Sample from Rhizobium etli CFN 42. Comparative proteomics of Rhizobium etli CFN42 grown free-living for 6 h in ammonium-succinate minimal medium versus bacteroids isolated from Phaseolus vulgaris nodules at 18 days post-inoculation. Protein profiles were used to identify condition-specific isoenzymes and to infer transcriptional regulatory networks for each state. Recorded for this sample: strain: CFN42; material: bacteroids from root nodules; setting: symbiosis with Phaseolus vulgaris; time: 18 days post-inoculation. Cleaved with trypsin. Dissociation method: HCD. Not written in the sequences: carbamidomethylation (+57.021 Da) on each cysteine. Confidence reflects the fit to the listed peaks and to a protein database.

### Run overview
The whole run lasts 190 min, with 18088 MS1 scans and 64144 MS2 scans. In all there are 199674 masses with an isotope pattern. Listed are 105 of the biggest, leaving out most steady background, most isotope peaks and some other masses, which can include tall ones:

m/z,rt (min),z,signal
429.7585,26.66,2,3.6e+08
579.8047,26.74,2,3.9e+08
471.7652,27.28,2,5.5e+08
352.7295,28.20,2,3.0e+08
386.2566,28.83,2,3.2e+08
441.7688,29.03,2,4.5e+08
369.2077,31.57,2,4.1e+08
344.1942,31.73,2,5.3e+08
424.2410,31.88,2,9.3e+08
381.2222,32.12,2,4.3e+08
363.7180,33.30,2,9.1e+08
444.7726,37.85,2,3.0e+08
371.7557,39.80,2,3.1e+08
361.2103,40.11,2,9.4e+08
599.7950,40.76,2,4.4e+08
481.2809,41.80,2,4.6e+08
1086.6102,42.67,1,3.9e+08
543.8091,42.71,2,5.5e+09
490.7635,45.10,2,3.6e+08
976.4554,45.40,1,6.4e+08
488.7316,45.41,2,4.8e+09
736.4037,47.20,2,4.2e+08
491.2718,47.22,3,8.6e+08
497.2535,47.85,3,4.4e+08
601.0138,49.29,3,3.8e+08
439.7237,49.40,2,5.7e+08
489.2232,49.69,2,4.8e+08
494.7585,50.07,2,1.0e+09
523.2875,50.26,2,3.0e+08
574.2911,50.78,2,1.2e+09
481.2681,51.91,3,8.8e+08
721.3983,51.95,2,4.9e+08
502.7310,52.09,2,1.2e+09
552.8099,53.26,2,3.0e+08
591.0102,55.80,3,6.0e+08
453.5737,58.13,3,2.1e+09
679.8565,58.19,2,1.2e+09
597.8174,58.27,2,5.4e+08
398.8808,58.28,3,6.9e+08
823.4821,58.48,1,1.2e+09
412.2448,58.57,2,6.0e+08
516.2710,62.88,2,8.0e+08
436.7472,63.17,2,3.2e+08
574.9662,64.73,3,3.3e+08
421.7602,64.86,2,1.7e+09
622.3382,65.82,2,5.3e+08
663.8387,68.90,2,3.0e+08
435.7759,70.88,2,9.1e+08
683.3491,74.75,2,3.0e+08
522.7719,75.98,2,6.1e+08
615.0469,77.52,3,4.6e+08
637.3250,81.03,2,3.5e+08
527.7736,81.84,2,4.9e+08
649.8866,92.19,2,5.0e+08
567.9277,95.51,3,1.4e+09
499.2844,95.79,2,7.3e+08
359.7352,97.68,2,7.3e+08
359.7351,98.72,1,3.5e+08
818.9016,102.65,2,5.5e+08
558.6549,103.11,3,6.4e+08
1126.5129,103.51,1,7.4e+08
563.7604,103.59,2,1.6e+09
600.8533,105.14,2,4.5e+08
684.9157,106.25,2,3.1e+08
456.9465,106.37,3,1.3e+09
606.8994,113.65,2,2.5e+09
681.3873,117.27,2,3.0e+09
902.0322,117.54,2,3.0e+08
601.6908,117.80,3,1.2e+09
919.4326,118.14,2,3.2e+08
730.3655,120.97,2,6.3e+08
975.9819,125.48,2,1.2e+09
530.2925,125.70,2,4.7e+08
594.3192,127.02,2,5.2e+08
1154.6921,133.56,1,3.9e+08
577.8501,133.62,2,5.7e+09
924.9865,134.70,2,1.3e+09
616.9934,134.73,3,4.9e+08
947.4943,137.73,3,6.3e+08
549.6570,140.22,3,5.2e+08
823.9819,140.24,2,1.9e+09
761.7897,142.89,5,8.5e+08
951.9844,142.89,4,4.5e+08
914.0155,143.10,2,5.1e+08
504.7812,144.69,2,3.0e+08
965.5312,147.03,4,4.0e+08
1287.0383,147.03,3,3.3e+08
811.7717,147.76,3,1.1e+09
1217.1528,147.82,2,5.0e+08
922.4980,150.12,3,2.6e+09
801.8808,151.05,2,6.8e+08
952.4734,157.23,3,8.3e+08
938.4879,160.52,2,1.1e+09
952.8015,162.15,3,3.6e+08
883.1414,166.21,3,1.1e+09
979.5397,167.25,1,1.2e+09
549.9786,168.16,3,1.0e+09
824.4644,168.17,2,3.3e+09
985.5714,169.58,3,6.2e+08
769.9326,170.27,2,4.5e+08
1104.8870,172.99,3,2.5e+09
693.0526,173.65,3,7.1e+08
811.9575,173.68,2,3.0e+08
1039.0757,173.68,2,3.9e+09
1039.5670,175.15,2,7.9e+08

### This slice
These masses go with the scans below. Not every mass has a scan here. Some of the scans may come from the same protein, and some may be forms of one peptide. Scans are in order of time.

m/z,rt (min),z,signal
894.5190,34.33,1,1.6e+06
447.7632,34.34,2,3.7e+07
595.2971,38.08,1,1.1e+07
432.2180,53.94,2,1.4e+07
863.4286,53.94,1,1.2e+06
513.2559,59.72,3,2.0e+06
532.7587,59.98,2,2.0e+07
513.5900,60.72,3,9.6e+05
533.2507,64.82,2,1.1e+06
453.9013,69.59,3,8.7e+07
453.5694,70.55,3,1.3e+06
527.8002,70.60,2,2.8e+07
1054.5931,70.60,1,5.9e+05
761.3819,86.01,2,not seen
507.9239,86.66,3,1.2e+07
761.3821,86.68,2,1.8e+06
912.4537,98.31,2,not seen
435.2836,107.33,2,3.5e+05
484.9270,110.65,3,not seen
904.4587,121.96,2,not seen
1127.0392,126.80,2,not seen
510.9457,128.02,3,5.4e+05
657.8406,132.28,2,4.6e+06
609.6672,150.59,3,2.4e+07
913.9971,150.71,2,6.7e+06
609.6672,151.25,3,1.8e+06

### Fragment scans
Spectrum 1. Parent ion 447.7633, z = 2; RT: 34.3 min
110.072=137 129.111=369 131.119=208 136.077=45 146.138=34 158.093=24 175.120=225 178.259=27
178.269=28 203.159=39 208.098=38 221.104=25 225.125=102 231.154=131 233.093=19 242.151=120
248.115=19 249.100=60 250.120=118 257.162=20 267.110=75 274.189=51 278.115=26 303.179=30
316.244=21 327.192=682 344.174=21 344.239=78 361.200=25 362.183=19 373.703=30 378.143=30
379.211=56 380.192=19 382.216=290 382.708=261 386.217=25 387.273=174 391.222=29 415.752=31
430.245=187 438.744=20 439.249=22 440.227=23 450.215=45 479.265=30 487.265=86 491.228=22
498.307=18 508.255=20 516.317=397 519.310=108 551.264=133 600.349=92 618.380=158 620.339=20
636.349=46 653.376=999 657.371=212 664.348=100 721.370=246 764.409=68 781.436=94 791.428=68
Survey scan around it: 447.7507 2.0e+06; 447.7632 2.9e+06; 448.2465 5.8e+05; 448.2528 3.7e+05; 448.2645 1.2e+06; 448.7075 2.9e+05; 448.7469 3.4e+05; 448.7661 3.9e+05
Possible sequences:
  LQHELVR [99%]
Source protein: ADP/GDP-polyphosphate phosphotransferase (RHE_PC00203, Q2K1P7)
Annotation: 110.072 (immonium H), 158.093 (y1-NH3), 175.120 (y1), 225.125 (b2-NH3), 242.151 (b2), 249.100 (internal HE-H2O), 257.162 (y2-NH3), 267.110 (internal HE), 274.189 (y2), 327.192 (y5 2+), 361.200 (b3-H2O), 362.183 (b3-NH3), 379.211 (b3), 380.192 (internal HEL), 382.216 (y6-H2O 2+), 382.708 (y6-NH3 2+), 387.273 (y3), 391.222 (y6 2+), 439.249 (p-NH3 2+), 479.265 (internal HELV), 491.228 (b4-NH3), 498.307 (y4-H2O), 508.255 (b4), 516.317 (y4), 636.349 (y5-NH3), 653.376 (y5), 764.409 (y6-NH3), 781.436 (y6)

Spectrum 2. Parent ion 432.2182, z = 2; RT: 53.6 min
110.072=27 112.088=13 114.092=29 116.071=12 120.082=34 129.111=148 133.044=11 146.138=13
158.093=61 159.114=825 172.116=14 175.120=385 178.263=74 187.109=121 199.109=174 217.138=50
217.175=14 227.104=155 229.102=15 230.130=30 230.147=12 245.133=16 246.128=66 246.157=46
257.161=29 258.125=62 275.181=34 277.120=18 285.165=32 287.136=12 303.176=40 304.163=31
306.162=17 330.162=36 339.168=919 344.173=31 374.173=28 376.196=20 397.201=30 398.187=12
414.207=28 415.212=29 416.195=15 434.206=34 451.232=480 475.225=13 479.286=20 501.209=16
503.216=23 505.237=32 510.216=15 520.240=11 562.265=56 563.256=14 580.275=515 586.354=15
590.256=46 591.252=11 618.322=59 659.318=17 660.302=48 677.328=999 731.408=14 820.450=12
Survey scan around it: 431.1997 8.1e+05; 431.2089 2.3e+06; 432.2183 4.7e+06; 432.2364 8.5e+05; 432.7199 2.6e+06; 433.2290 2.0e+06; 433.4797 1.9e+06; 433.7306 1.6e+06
Possible sequences:
  SVPEFER [90%]
Source protein: ADP/GDP-polyphosphate phosphotransferase (RHE_PC00203, Q2K1P7)
Annotation: 112.088 (immonium R-NH3), 120.082 (immonium F), 158.093 (y1-NH3), 159.114 (a2), 175.120 (y1), 187.109 (b2), 199.109 (internal PE-CO), 227.104 (internal PE), 277.120 (internal EF), 287.136 (y2-NH3), 304.163 (y2), 330.162 (y5-H2O 2+), 339.168 (y5 2+), 374.173 (internal PEF), 434.206 (y3-NH3), 451.232 (y3), 503.216 (internal PEFE), 562.265 (y4-H2O), 580.275 (y4), 659.318 (y5-H2O), 660.302 (y5-NH3), 677.328 (y5)

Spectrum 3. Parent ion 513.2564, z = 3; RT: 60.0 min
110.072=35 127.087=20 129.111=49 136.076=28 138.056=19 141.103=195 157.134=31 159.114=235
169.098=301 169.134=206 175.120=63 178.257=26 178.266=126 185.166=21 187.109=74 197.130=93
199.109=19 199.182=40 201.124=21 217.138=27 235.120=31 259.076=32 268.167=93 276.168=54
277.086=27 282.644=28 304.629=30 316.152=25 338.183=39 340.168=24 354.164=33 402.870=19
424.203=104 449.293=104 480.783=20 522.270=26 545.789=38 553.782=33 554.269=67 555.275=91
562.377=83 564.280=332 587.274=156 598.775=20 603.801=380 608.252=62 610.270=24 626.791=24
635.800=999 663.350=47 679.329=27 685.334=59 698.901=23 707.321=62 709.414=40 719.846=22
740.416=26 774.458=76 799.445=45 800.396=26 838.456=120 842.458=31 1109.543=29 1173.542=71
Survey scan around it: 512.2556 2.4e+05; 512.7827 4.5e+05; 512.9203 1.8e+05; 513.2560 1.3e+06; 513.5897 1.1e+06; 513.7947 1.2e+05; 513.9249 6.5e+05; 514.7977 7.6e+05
Possible sequences:
  APVPPEM[+15.9949]HVPERY [99%]
Source protein: ADP/GDP-polyphosphate phosphotransferase (RHE_PC00203, Q2K1P7)
Annotation: 110.072 (immonium H), 136.076 (immonium Y), 141.103 (a2), 169.098 (b2), 169.134 (internal PV-CO), 197.130 (internal PV), 259.076 (internal EM[+15.9949]-H2O), 268.167 (b3), 277.086 (internal EM[+15.9949]), 282.644 (y4 2+), 338.183 (y2), 424.203 (y10 3+), 555.275 (y9-CH4SO 2+), 564.280 (y4), 587.274 (y9 2+), 603.801 (y10-CH4SO 2+), 608.252 (internal PPEM[+15.9949]H), 610.270 (internal PEM[+15.9949]HV), 626.791 (y10-H2O 2+), 635.800 (y10 2+), 663.350 (y5), 685.334 (y11 2+), 707.321 (internal PPEM[+15.9949]HV), 1109.543 (y9-CH4SO), 1173.542 (y9)

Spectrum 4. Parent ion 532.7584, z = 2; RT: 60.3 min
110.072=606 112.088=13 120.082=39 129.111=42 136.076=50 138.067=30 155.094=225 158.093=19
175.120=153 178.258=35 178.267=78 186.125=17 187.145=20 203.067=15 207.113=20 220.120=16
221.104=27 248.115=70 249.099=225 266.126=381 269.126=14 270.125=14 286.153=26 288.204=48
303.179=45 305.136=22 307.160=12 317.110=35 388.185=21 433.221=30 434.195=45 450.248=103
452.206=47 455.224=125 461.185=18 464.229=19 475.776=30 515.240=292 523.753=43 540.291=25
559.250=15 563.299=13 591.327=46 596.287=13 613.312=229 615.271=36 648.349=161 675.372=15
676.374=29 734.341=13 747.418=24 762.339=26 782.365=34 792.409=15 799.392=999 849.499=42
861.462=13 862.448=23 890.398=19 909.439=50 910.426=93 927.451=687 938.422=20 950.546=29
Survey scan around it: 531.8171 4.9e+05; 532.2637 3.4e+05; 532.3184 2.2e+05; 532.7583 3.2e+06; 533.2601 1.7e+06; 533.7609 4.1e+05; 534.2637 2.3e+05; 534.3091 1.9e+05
Possible sequences:
  HQWYFQR [99%]
Source protein: ADP/GDP-polyphosphate phosphotransferase (RHE_PC00203, Q2K1P7)
Annotation: 110.072 (immonium H), 112.088 (immonium R-NH3), 120.082 (immonium F), 136.076 (immonium Y), 158.093 (y1-NH3), 175.120 (y1), 248.115 (b2-H2O), 249.099 (b2-NH3), 266.126 (b2), 286.153 (y2-NH3), 303.179 (y2), 307.160 (y4 2+), 433.221 (y3-NH3), 434.195 (b3-H2O), 450.248 (y3), 452.206 (b3), 464.229 (y6 2+), 523.753 (p-H2O 2+), 596.287 (y4-NH3), 613.312 (y4), 615.271 (b4), 734.341 (a5), 762.339 (b5), 782.365 (y5-NH3), 799.392 (y5), 890.398 (b6), 910.426 (y6-NH3), 927.451 (y6)

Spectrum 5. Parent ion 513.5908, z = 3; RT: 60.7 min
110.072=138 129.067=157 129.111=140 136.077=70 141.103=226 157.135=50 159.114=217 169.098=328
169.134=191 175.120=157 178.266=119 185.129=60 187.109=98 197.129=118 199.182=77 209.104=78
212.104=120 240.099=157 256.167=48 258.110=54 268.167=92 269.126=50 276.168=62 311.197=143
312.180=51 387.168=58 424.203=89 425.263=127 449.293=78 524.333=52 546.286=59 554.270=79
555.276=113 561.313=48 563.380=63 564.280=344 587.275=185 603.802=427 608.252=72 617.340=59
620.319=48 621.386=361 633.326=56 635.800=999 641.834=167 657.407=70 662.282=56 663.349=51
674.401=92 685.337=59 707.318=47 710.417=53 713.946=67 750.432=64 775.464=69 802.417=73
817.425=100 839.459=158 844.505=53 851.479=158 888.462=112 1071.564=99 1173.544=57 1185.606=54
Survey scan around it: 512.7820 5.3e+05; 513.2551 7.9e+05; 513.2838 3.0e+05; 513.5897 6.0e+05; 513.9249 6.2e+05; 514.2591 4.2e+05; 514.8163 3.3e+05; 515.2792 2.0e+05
Possible sequences:
  APVPPEM[+15.9949]HVPERY isolated at M+1 [80%]
  other [20%]
Source protein: ADP/GDP-polyphosphate phosphotransferase (RHE_PC00203, Q2K1P7), if the peptide is right
Annotation: 110.072 (immonium H), 136.077 (immonium Y), 141.103 (a2), 169.098 (b2), 268.167 (b3), 424.203 (y10 3+), 555.276 (y9-CH4SO 2+), 564.280 (y4), 587.275 (y9 2+), 603.802 (y10-CH4SO 2+), 608.252 (internal PPEM[+15.9949]H), 635.800 (y10 2+), 663.349 (y5), 685.337 (y11 2+), 707.318 (internal PPEM[+15.9949]HV), 1173.544 (y9)

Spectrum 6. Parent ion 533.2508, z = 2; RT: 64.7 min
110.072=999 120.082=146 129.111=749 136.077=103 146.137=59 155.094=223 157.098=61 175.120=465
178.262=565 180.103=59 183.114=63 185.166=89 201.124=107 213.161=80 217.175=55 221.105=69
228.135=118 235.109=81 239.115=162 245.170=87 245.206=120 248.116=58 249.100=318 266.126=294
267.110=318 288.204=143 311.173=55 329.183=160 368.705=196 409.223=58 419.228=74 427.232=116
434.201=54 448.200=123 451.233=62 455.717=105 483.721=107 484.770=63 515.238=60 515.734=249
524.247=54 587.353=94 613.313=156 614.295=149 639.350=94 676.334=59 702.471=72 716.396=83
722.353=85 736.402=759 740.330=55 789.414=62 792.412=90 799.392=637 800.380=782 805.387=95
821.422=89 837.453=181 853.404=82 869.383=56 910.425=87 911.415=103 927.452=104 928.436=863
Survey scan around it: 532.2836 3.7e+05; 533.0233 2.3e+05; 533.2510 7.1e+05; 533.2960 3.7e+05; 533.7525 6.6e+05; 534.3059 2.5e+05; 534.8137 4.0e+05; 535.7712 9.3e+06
Compared with scan 4, the neutral mass is about 0.98 Da heavier. Shared peaks include that scan's b2 and y1. Shifted by that mass: that scan's y3 to 451.233, y4 to 614.295, y5 to 800.380, y6 to 928.436.
Possible sequences:
  HQWYFQ[+0.9840]R [98%]
Source protein: ADP/GDP-polyphosphate phosphotransferase (RHE_PC00203, Q2K1P7)
Annotation: 110.072 (immonium H), 120.082 (immonium F), 136.077 (immonium Y), 175.120 (y1), 248.116 (b2-H2O), 249.100 (b2-NH3), 266.126 (b2), 451.233 (y3), 524.247 (p-H2O 2+), 614.295 (y4), 800.380 (y5), 911.415 (y6-NH3), 928.436 (y6)

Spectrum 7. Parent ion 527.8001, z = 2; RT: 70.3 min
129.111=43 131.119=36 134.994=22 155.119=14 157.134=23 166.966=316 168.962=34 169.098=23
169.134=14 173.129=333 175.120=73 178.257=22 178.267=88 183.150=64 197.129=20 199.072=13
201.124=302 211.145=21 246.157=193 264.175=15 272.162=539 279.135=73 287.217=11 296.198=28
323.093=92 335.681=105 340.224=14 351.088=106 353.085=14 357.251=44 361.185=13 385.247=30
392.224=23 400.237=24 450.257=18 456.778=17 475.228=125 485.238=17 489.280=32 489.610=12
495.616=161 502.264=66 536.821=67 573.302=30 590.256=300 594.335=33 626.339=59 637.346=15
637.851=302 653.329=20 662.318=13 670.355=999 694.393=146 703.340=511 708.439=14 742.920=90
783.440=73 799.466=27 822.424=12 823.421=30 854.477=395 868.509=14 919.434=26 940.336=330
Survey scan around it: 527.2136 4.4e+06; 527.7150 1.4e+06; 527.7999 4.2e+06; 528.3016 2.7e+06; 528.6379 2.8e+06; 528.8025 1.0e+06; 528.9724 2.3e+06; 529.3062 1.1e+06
Possible sequences:
  TVALPAPTER [99%]
Source protein: ADP/GDP-polyphosphate phosphotransferase (RHE_PC00203, Q2K1P7)
Annotation: 169.098 (internal PA), 173.129 (a2), 175.120 (y1), 183.150 (internal LP-CO), 201.124 (b2), 211.145 (internal LP), 272.162 (b3), 335.681 (y6 2+), 357.251 (a4), 385.247 (b4), 392.224 (y7 2+), 485.238 (y4-NH3), 502.264 (y4), 573.302 (y5), 653.329 (y6-NH3), 670.355 (y6), 783.440 (y7), 854.477 (y8)

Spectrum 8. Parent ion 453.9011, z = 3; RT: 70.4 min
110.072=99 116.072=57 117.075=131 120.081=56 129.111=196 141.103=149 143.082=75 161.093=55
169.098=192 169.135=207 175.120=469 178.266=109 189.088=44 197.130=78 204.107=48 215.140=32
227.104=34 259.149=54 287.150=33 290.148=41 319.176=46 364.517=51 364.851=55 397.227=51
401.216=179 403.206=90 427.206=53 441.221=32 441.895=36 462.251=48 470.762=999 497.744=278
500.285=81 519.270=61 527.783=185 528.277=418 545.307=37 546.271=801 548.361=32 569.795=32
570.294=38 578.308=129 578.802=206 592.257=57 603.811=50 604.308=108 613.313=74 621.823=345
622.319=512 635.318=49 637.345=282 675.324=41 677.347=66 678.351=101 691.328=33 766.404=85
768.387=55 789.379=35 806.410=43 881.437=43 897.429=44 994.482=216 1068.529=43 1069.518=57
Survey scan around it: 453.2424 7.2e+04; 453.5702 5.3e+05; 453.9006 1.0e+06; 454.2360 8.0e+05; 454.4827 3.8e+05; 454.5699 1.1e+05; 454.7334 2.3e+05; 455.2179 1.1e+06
Possible sequences:
  APVPPEMHVPER isolated at M+1 [90%]
Source protein: ADP/GDP-polyphosphate phosphotransferase (RHE_PC00203, Q2K1P7)
Annotation: 110.072 (immonium H), 141.103 (a2), 169.098 (b2), 169.135 (internal PV-CO), 175.120 (y1), 197.130 (internal PV), 227.104 (internal PE), 319.176 (y5 2+), 364.517 (y9 3+), 364.851 (y9 3+ iso1), 401.216 (y3), 497.744 (y8 2+), 500.285 (y4), 519.270 (b10-H2O 2+), 528.277 (b10 2+), 546.271 (y9 2+), 592.257 (internal PPEMH), 637.345 (y5), 691.328 (internal PPEMHV), 768.387 (y6), 897.429 (y7), 994.482 (y8)

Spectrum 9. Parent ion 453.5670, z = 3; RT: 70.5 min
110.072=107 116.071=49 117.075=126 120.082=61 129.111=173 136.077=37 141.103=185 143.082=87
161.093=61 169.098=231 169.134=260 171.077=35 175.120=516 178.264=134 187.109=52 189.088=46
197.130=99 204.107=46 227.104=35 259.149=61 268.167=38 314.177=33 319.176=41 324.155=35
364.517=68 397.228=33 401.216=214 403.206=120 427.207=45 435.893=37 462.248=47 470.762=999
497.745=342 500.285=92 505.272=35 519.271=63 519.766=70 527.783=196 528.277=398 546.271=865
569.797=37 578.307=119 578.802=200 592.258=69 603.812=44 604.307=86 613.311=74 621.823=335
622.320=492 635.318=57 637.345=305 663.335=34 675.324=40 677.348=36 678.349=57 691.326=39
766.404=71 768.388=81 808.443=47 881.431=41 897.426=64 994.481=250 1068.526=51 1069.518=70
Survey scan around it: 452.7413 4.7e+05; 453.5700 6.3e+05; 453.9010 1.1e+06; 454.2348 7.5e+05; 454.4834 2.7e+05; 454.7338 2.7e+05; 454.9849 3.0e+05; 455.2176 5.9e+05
Against scan 3, this peptide measures about 179.07 Da lighter. Shared peaks include scan 3's b2 and b3. Moved by the same mass, divided by the ion's charge: that scan's y9 to 994.481 (y8 here), y9 2+ to 497.745 (y8 2+ here), y10 2+ to 546.271 (y9 2+ here), y10 3+ to 364.517 (y9 3+ here).
Possible sequences:
  APVPPEMHVPER [90%]
Source protein: ADP/GDP-polyphosphate phosphotransferase (RHE_PC00203, Q2K1P7)
Annotation: 110.072 (immonium H), 141.103 (a2), 169.098 (b2), 169.134 (internal PV-CO), 175.120 (y1), 197.130 (internal PV), 227.104 (internal PE), 268.167 (b3), 319.176 (y5 2+), 324.155 (internal PPE), 364.517 (y9 3+), 401.216 (y3), 497.745 (y8 2+), 500.285 (y4), 519.271 (b10-H2O 2+), 528.277 (b10 2+), 546.271 (y9 2+), 592.258 (internal PPEMH), 637.345 (y5), 691.326 (internal PPEMHV), 768.388 (y6), 897.426 (y7), 994.481 (y8)

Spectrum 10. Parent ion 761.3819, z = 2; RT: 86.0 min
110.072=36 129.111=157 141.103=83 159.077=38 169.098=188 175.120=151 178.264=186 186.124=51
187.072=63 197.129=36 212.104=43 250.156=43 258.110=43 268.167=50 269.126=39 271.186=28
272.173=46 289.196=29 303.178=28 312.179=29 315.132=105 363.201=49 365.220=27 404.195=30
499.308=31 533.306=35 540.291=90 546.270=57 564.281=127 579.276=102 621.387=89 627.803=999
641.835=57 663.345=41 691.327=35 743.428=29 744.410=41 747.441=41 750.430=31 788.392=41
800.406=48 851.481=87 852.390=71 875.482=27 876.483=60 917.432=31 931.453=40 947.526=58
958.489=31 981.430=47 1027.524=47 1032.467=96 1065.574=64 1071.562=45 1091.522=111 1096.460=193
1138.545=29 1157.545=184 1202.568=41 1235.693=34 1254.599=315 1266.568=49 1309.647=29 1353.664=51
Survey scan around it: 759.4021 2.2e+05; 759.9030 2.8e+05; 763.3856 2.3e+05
Compared with scan 3, the neutral mass is about 16.00 Da lighter. Shared peaks include that scan's b2, b3, y4 and y5. Moved by the same mass, divided by the ion's charge: scan 3's y9 to 1157.545, y9 2+ to 579.276, y10 2+ to 627.803.
Possible sequences:
  APVPPEMHVPERY [99%]
Source protein: ADP/GDP-polyphosphate phosphotransferase (RHE_PC00203, Q2K1P7)
Annotation: 110.072 (immonium H), 141.103 (a2), 169.098 (b2), 197.129 (internal PV), 250.156 (b3-H2O), 268.167 (b3), 365.220 (b4), 546.270 (y4-H2O), 564.281 (y4), 579.276 (y9 2+), 627.803 (y10 2+), 663.345 (y5), 691.327 (internal PPEMHV), 800.406 (y6), 931.453 (y7), 958.489 (b9), 1157.545 (y9), 1254.599 (y10), 1353.664 (y11)
Likely interfering peptide: DAAGIDEGM[+15.9949]DGISTR, charge 2, m/z 762.34; its peaks: 175.120 (y1), 187.072 (b2), 258.110 (b3), 315.132 (b4), 363.201 (y3), 533.306 (y5), 852.390 (y8), 981.430 (y9), 1096.460 (y10), 1266.568 (y12)

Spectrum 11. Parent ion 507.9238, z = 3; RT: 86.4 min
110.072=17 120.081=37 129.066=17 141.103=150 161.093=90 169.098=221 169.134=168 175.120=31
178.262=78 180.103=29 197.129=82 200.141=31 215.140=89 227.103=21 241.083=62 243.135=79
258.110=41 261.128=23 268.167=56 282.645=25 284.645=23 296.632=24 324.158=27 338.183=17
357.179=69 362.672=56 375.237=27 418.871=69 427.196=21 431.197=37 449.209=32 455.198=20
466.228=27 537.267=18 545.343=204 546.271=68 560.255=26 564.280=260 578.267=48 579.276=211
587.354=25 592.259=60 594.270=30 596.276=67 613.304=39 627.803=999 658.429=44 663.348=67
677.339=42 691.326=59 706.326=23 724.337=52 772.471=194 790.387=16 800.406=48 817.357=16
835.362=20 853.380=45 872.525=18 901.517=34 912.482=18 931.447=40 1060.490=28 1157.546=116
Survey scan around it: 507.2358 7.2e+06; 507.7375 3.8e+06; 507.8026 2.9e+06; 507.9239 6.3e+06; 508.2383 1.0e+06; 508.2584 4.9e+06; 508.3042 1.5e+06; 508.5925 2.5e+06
The same neutral mass as scan 10, at another charge and at about the same time. Recurring here: that scan's b3, y4, y5, y6, y7, y9, y9 2+ and y10 2+.
Possible sequences:
  APVPPEMHVPERY [99%]
Source protein: ADP/GDP-polyphosphate phosphotransferase (RHE_PC00203, Q2K1P7)
Annotation: 110.072 (immonium H), 141.103 (a2), 169.098 (b2), 169.134 (internal PV-CO), 197.129 (internal PV), 227.103 (internal PE), 268.167 (b3), 282.645 (y4 2+), 324.158 (internal PPE), 338.183 (y2), 418.871 (y10 3+), 455.198 (internal PPEM), 466.228 (y7 2+), 546.271 (y4-H2O), 564.280 (y4), 579.276 (y9 2+), 592.259 (internal PPEMH), 594.270 (internal PEMHV), 627.803 (y10 2+), 663.348 (y5), 677.339 (y11 2+), 691.326 (internal PPEMHV), 800.406 (y6), 931.447 (y7), 1060.490 (y8), 1157.546 (y9)

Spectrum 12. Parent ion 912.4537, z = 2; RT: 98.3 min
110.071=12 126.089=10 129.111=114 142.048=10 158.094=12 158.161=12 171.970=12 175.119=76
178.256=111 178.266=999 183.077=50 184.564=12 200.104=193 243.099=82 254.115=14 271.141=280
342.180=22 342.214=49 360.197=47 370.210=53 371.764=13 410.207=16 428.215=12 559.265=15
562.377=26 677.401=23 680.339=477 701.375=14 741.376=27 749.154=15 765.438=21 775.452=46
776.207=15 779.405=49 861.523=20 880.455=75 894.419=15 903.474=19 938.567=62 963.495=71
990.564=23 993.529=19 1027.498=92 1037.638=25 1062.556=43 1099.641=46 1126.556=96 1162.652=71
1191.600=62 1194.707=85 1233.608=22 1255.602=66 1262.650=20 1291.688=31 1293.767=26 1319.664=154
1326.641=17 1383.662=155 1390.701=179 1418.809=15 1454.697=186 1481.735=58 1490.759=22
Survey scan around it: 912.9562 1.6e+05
Possible sequences:
  AQAVAGAEVM[+15.9949]TVPSSFSR [99%]
Source protein: Amidohydrolase protein (RHE_CH03761, Q2K3S6)
Annotation: 158.094 (y1-NH3), 175.119 (y1), 183.077 (b2-NH3), 200.104 (b2), 254.115 (b3-NH3), 271.141 (b3), 342.214 (a4), 370.210 (b4), 680.339 (y6), 779.405 (y7), 880.455 (y8), 963.495 (y9-CH4SO), 1027.498 (y9), 1062.556 (y10-CH4SO), 1126.556 (y10), 1191.600 (y11-CH4SO), 1255.602 (y11), 1262.650 (y12-CH4SO), 1319.664 (y13-CH4SO), 1326.641 (y12), 1383.662 (y13), 1390.701 (y14-CH4SO), 1454.697 (y14)

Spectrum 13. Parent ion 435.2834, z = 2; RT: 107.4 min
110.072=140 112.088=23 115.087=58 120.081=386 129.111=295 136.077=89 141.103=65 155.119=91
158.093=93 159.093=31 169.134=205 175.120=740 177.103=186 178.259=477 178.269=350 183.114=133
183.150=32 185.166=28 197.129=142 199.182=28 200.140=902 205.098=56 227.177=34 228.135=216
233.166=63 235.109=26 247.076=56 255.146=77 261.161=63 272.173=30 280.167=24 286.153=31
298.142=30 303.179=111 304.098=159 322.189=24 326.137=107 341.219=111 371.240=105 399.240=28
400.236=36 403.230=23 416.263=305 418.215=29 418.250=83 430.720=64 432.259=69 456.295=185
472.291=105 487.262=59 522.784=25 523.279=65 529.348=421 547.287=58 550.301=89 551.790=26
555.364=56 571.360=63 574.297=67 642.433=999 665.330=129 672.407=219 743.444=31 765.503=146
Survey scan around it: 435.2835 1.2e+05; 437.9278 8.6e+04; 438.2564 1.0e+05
Possible sequences:
  NILLLGAR [98%]
Source protein: Hypothetical conserved protein (RHE_CH00900, Q2KBS5)
Annotation: 112.088 (immonium R-NH3), 158.093 (y1-NH3), 175.120 (y1), 199.182 (internal IL-CO), 200.140 (a2), 227.177 (internal IL), 228.135 (b2), 286.153 (y3-NH3), 303.179 (y3), 341.219 (b3), 399.240 (y4-NH3), 416.263 (y4), 529.348 (y5), 642.433 (y6)

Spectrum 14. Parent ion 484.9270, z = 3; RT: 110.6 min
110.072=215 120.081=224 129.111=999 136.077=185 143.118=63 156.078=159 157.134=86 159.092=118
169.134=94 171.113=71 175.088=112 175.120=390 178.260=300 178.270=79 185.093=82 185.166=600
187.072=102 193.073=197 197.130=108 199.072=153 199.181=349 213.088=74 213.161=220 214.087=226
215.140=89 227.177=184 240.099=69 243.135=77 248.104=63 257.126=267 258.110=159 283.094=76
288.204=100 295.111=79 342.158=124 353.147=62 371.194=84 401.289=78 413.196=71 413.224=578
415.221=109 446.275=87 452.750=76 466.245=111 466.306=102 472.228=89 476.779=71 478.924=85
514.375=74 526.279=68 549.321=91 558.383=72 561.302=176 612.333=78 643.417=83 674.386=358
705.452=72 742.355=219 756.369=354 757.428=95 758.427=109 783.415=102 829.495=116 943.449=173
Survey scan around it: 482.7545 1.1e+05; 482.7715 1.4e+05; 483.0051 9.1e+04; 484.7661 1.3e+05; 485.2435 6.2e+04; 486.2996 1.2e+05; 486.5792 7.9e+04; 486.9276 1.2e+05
Possible sequences:
  QTGEAHWEILLR [90%]
Source protein: Amidohydrolase protein (RHE_CH03761, Q2K3S6)
Annotation: 110.072 (immonium H), 159.092 (immonium W), 175.120 (y1), 213.088 (b2-NH3), 288.204 (y2), 401.289 (y3), 478.924 (p-H2O 3+), 514.375 (y4), 612.333 (y10 2+), 643.417 (y5), 829.495 (y6)

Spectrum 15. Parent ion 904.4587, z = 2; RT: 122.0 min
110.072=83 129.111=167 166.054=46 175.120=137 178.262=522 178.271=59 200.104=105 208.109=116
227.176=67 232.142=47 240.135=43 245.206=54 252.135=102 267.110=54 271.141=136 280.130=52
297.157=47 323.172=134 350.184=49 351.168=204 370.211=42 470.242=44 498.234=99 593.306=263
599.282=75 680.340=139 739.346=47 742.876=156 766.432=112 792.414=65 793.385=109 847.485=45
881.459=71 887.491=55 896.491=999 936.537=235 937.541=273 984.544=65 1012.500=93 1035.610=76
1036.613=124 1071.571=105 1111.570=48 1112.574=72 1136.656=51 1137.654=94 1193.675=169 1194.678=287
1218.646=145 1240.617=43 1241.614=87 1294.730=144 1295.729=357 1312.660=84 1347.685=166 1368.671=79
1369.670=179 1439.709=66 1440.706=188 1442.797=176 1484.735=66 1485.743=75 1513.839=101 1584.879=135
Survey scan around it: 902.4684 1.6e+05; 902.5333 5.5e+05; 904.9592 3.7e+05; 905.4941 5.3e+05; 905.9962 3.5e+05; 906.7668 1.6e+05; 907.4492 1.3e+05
Compared with scan 12, the neutral mass is about 15.99 Da lighter. The peaks in common include scan 12's b2, b3, b4, y1 and y6.
Possible sequences:
  AQAVAGAEVMTVPSSFSR [80%]
  other [20%]
Source protein: Amidohydrolase protein (RHE_CH03761, Q2K3S6), if the peptide is right
Annotation: 175.120 (y1), 200.104 (b2), 271.141 (b3), 370.211 (b4), 680.340 (y6), 1312.660 (b14)

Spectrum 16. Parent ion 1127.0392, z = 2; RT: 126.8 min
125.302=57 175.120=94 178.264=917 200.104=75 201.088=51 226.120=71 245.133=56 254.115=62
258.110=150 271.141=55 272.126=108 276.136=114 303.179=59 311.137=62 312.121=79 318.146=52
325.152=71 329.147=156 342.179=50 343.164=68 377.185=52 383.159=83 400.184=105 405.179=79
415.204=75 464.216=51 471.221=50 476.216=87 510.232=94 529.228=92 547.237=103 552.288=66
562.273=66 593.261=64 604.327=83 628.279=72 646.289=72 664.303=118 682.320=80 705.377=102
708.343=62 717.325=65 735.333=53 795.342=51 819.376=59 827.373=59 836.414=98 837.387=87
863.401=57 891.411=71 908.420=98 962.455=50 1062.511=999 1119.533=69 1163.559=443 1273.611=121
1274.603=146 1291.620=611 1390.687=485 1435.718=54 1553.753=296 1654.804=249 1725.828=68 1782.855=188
Possible sequences:
  EAAAQGATYVQTPEMTGMLQR [99%]
Source protein: Amidohydrolase protein (RHE_CH03761, Q2K3S6)
Annotation: 175.120 (y1), 200.104 (internal AQ), 201.088 (b2), 245.133 (internal ML), 254.115 (b3-H2O), 271.141 (internal AAQ), 272.126 (b3), 303.179 (y2), 325.152 (b4-H2O), 342.179 (internal AAAQ), 343.164 (b4), 471.221 (b5), 510.232 (b6-H2O), 604.327 (y5), 682.320 (b8-H2O), 705.377 (y6), 836.414 (y7), 863.401 (b9), 962.455 (b10), 1062.511 (y9), 1163.559 (y10), 1273.611 (y11-H2O), 1274.603 (y11-NH3), 1291.620 (y11), 1390.687 (y12), 1553.753 (y13), 1654.804 (y14), 1725.828 (y15), 1782.855 (y16)

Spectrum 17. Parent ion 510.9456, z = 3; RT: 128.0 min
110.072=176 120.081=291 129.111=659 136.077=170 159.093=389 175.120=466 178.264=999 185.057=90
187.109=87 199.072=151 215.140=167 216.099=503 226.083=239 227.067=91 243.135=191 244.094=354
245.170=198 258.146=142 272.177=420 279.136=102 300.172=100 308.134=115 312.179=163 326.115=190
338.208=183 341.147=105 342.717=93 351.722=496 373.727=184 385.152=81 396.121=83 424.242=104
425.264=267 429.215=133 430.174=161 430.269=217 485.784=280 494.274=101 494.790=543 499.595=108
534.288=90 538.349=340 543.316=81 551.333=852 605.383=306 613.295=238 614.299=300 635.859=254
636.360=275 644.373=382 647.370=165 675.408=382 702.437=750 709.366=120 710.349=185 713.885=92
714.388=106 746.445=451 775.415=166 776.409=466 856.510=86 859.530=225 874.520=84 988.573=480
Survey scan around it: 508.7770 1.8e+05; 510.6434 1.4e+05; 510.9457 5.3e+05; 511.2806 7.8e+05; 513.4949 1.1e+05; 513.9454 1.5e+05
Possible sequences:
  NEWIEIAHLIHR [99%]
Source protein: Autoinducer transcriptional regulator protein (cinRch, Q2K653)
Annotation: 110.072 (immonium H), 159.093 (immonium W), 175.120 (y1), 215.140 (internal IE-CO), 216.099 (a2), 226.083 (b2-H2O), 227.067 (b2-NH3), 243.135 (internal IE), 244.094 (b2), 272.177 (internal WI-CO), 300.172 (internal WI), 312.179 (y2), 338.208 (y5 2+), 373.727 (y6 2+), 425.264 (y3), 429.215 (internal EWI), 430.174 (b3), 430.269 (y7 2+), 485.784 (y8-H2O 2+), 494.790 (y8 2+), 538.349 (y4), 551.333 (y9 2+), 635.859 (y10-NH3 2+), 636.360 (y10-NH3 2+ iso1), 644.373 (y10 2+), 675.408 (y5), 746.445 (y6), 859.530 (y7), 988.573 (y8)

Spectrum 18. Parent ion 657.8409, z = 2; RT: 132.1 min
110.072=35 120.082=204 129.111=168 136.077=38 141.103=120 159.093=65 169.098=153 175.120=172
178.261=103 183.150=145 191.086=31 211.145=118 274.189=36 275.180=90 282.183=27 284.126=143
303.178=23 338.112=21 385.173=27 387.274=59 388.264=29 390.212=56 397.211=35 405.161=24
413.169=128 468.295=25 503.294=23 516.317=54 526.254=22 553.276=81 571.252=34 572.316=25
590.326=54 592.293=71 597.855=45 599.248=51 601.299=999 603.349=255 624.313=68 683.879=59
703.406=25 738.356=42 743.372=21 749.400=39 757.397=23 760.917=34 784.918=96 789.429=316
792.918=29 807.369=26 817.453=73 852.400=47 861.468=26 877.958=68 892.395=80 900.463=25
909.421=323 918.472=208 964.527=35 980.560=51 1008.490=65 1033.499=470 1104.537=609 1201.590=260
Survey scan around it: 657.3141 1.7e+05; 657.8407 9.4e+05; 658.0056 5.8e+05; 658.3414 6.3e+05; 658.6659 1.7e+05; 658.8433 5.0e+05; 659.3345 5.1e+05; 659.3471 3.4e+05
Possible sequences:
  IPADEWSELVR [99%]
Source protein: Autoinducer transcriptional regulator protein (cinRch, Q2K653)
Annotation: 141.103 (internal PA-CO), 159.093 (immonium W), 169.098 (internal PA), 175.120 (y1), 183.150 (a2), 211.145 (b2), 274.189 (y2), 282.183 (b3), 284.126 (internal PAD), 387.274 (y3), 397.211 (b4), 413.169 (internal PADE), 516.317 (y4), 526.254 (b5), 592.293 (y10-H2O 2+), 599.248 (internal PADEW), 601.299 (y10 2+), 603.349 (y5), 789.429 (y6), 900.463 (y7-H2O), 918.472 (y7), 1033.499 (y8), 1104.537 (y9), 1201.590 (y10)

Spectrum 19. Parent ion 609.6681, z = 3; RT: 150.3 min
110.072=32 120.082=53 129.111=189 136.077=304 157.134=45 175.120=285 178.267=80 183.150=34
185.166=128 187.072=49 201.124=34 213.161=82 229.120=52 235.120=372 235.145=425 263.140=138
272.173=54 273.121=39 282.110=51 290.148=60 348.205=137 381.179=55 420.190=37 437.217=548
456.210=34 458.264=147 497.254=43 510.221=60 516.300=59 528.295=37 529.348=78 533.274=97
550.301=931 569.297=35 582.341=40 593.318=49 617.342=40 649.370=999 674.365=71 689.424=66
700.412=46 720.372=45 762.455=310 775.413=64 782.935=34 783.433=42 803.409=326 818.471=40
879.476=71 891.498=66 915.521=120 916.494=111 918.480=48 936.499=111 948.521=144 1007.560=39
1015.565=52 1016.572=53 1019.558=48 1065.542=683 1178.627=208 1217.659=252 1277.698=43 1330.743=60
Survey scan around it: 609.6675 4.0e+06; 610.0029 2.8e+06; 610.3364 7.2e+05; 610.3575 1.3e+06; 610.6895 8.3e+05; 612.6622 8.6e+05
Possible sequences:
  YVPHLPTAGEIVLFDR [99%]
Source protein: ADP/GDP-polyphosphate phosphotransferase (RHE_PC00203, Q2K1P7)
Annotation: 110.072 (immonium H), 120.082 (immonium F), 136.077 (immonium Y), 175.120 (y1), 185.166 (internal IV-CO), 187.072 (internal GE), 213.161 (internal IV), 235.120 (internal PH), 235.145 (a2), 263.140 (b2), 273.121 (y2-NH3), 290.148 (y2), 348.205 (internal PHL), 420.190 (y3-NH3), 437.217 (y3), 456.210 (internal PTAGE), 497.254 (b4), 533.274 (b10 2+), 550.301 (y4), 569.297 (internal PTAGEI), 617.342 (internal PHLPTA), 649.370 (y5), 762.455 (y6), 782.935 (y14 2+), 783.433 (y14 2+ iso1), 879.476 (b8), 891.498 (y7), 918.480 (b9-H2O), 936.499 (b9), 948.521 (y8), 1019.558 (y9), 1065.542 (b10), 1178.627 (b11), 1217.659 (y11), 1277.698 (b12), 1330.743 (y12)

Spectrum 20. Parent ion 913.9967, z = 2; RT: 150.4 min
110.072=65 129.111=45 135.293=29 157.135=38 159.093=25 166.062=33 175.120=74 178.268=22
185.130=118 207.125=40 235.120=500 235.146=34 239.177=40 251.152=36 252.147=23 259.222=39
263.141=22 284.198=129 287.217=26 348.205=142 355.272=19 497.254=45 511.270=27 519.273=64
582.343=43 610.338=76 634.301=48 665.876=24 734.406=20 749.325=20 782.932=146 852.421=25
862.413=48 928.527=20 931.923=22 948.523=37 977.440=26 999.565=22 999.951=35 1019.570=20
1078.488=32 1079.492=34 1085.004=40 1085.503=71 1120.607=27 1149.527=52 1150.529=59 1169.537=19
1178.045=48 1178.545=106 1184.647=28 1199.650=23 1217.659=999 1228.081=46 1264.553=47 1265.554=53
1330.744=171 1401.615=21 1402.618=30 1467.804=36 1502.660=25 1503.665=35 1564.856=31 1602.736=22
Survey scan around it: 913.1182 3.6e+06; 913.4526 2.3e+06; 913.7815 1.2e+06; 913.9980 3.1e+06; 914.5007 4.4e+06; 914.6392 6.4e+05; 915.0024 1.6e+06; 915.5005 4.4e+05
The same neutral mass as scan 19, in a different charge state and at about the same time. Recurring here: that scan's b2, b4, y1, y8, y11, y12 and y14 2+.
Possible sequences:
  YVPHLPTAGEIVLFDR [99%]
Source protein: ADP/GDP-polyphosphate phosphotransferase (RHE_PC00203, Q2K1P7)
Annotation: 110.072 (immonium H), 175.120 (y1), 207.125 (internal PH-CO), 235.120 (internal PH), 235.146 (a2), 251.152 (internal HL), 263.141 (b2), 348.205 (internal PHL), 497.254 (b4), 582.343 (a5), 610.338 (b5), 665.876 (y12 2+), 734.406 (y13 2+), 782.932 (y14 2+), 948.523 (y8), 1120.607 (y10), 1199.650 (y11-H2O), 1217.659 (y11), 1330.744 (y12), 1467.804 (y13), 1564.856 (y14)
Likely interfering peptide: LAVVWGLHCVVTHDATDLDDMVNR, charge 3, m/z 912.78; its peaks: 185.130 (b2), 284.198 (b3), 519.273 (y4), 634.301 (y5), 749.325 (y6), 862.413 (y7), 977.440 (y8), 1078.488 (y9), 1149.527 (y10), 1264.553 (y11), 1401.615 (y12), 1502.660 (y13)

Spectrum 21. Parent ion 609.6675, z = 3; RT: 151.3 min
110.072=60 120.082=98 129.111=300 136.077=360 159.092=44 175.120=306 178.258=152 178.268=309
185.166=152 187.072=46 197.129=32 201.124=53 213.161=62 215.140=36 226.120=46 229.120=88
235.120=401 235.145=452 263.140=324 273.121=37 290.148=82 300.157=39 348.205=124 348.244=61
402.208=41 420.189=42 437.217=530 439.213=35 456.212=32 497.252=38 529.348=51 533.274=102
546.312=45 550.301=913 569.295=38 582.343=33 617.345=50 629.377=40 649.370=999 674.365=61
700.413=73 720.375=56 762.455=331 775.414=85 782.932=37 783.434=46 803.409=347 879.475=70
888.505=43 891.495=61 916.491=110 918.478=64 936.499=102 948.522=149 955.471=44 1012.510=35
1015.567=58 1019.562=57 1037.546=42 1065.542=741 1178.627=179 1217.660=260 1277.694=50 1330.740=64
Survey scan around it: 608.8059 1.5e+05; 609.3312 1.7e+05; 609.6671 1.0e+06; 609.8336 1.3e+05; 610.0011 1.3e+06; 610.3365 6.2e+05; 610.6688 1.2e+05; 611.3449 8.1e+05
Same precursor as scan 19. Recurring here: that scan's y5, y6, y7, y8, y9, y11, y12 and y14 2+.
Possible sequences:
  YVPHLPTAGEIVLFDR [99%]
Source protein: ADP/GDP-polyphosphate phosphotransferase (RHE_PC00203, Q2K1P7)
Annotation: 110.072 (immonium H), 120.082 (immonium F), 136.077 (immonium Y), 175.120 (y1), 185.166 (internal IV-CO), 187.072 (internal GE), 197.129 (internal VP), 213.161 (internal IV), 235.120 (internal PH), 235.145 (a2), 263.140 (b2), 273.121 (y2-NH3), 290.148 (y2), 300.157 (internal GEI), 348.205 (internal PHL), 420.189 (y3-NH3), 437.217 (y3), 456.212 (internal PTAGE), 497.252 (b4), 533.274 (b10 2+), 550.301 (y4), 569.295 (internal PTAGEI), 617.345 (internal PHLPTA), 649.370 (y5), 762.455 (y6), 782.932 (y14 2+), 783.434 (y14 2+ iso1), 879.475 (b8), 891.495 (y7), 936.499 (b9), 948.522 (y8), 1019.562 (y9), 1037.546 (a10), 1065.542 (b10), 1178.627 (b11), 1217.660 (y11), 1277.694 (b12), 1330.740 (y12)

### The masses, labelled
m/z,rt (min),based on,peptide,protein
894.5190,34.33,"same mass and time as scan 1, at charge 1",LQHELVR,ADP/GDP-polyphosphate phosphotransferase (Q2K1P7)
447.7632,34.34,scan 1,LQHELVR,ADP/GDP-polyphosphate phosphotransferase (Q2K1P7)
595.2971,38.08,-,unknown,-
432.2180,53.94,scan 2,SVPEFER,ADP/GDP-polyphosphate phosphotransferase (Q2K1P7)
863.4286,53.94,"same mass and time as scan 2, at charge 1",SVPEFER,ADP/GDP-polyphosphate phosphotransferase (Q2K1P7)
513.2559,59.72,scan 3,APVPPEM[+15.9949]HVPERY,ADP/GDP-polyphosphate phosphotransferase (Q2K1P7)
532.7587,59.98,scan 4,HQWYFQR,ADP/GDP-polyphosphate phosphotransferase (Q2K1P7)
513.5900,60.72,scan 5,APVPPEM[+15.9949]HVPERY isolated at M+1 (uncertain),"ADP/GDP-polyphosphate phosphotransferase (Q2K1P7), if the peptide is right"
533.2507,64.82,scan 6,HQWYFQ[+0.9840]R,ADP/GDP-polyphosphate phosphotransferase (Q2K1P7)
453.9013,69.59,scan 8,APVPPEMHVPER isolated at M+1,ADP/GDP-polyphosphate phosphotransferase (Q2K1P7)
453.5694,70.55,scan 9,APVPPEMHVPER,ADP/GDP-polyphosphate phosphotransferase (Q2K1P7)
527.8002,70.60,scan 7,TVALPAPTER,ADP/GDP-polyphosphate phosphotransferase (Q2K1P7)
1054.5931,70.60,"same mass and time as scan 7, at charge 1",TVALPAPTER,ADP/GDP-polyphosphate phosphotransferase (Q2K1P7)
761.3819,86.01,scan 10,APVPPEMHVPERY,ADP/GDP-polyphosphate phosphotransferase (Q2K1P7)
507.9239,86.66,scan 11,APVPPEMHVPERY,ADP/GDP-polyphosphate phosphotransferase (Q2K1P7)
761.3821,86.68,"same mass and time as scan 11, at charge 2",APVPPEMHVPERY,ADP/GDP-polyphosphate phosphotransferase (Q2K1P7)
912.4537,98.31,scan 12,AQAVAGAEVM[+15.9949]TVPSSFSR,Amidohydrolase protein (Q2K3S6)
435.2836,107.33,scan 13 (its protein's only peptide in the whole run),NILLLGAR,Hypothetical conserved protein (Q2KBS5) (rests on one peptide)
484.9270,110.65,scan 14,QTGEAHWEILLR,Amidohydrolase protein (Q2K3S6)
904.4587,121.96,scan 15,AQAVAGAEVMTVPSSFSR (uncertain),"Amidohydrolase protein (Q2K3S6), if the peptide is right"
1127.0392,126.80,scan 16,EAAAQGATYVQTPEMTGMLQR,Amidohydrolase protein (Q2K3S6)
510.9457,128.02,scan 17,NEWIEIAHLIHR,cinRch
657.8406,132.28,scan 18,IPADEWSELVR,cinRch
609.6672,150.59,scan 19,YVPHLPTAGEIVLFDR,ADP/GDP-polyphosphate phosphotransferase (Q2K1P7)
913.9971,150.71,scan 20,YVPHLPTAGEIVLFDR,ADP/GDP-polyphosphate phosphotransferase (Q2K1P7)
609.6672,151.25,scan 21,YVPHLPTAGEIVLFDR,ADP/GDP-polyphosphate phosphotransferase (Q2K1P7)

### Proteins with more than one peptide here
- Scans 1, 2, 3, 4, 6, 7, 8, 9, 10, 11, 19, 20 and 21: 7 peptides of ADP/GDP-polyphosphate phosphotransferase (RHE_PC00203, Q2K1P7). These scans cover residues 36-42, 84-93, 96-118, 144-150 and 267-279 of its 279 residues. Scan 5 may belong here too.
- Scans 12, 14 and 16: 3 peptides of Amidohydrolase protein (RHE_CH03761, Q2K3S6). These scans cover residues 29-49 and 166-195 of its 285 residues. Scan 15 may belong here too.
- Scans 17 and 18: 2 peptides of Autoinducer transcriptional regulator protein (cinRch, Q2K653). These scans cover residues 157-167 and 171-182 of its 260 residues.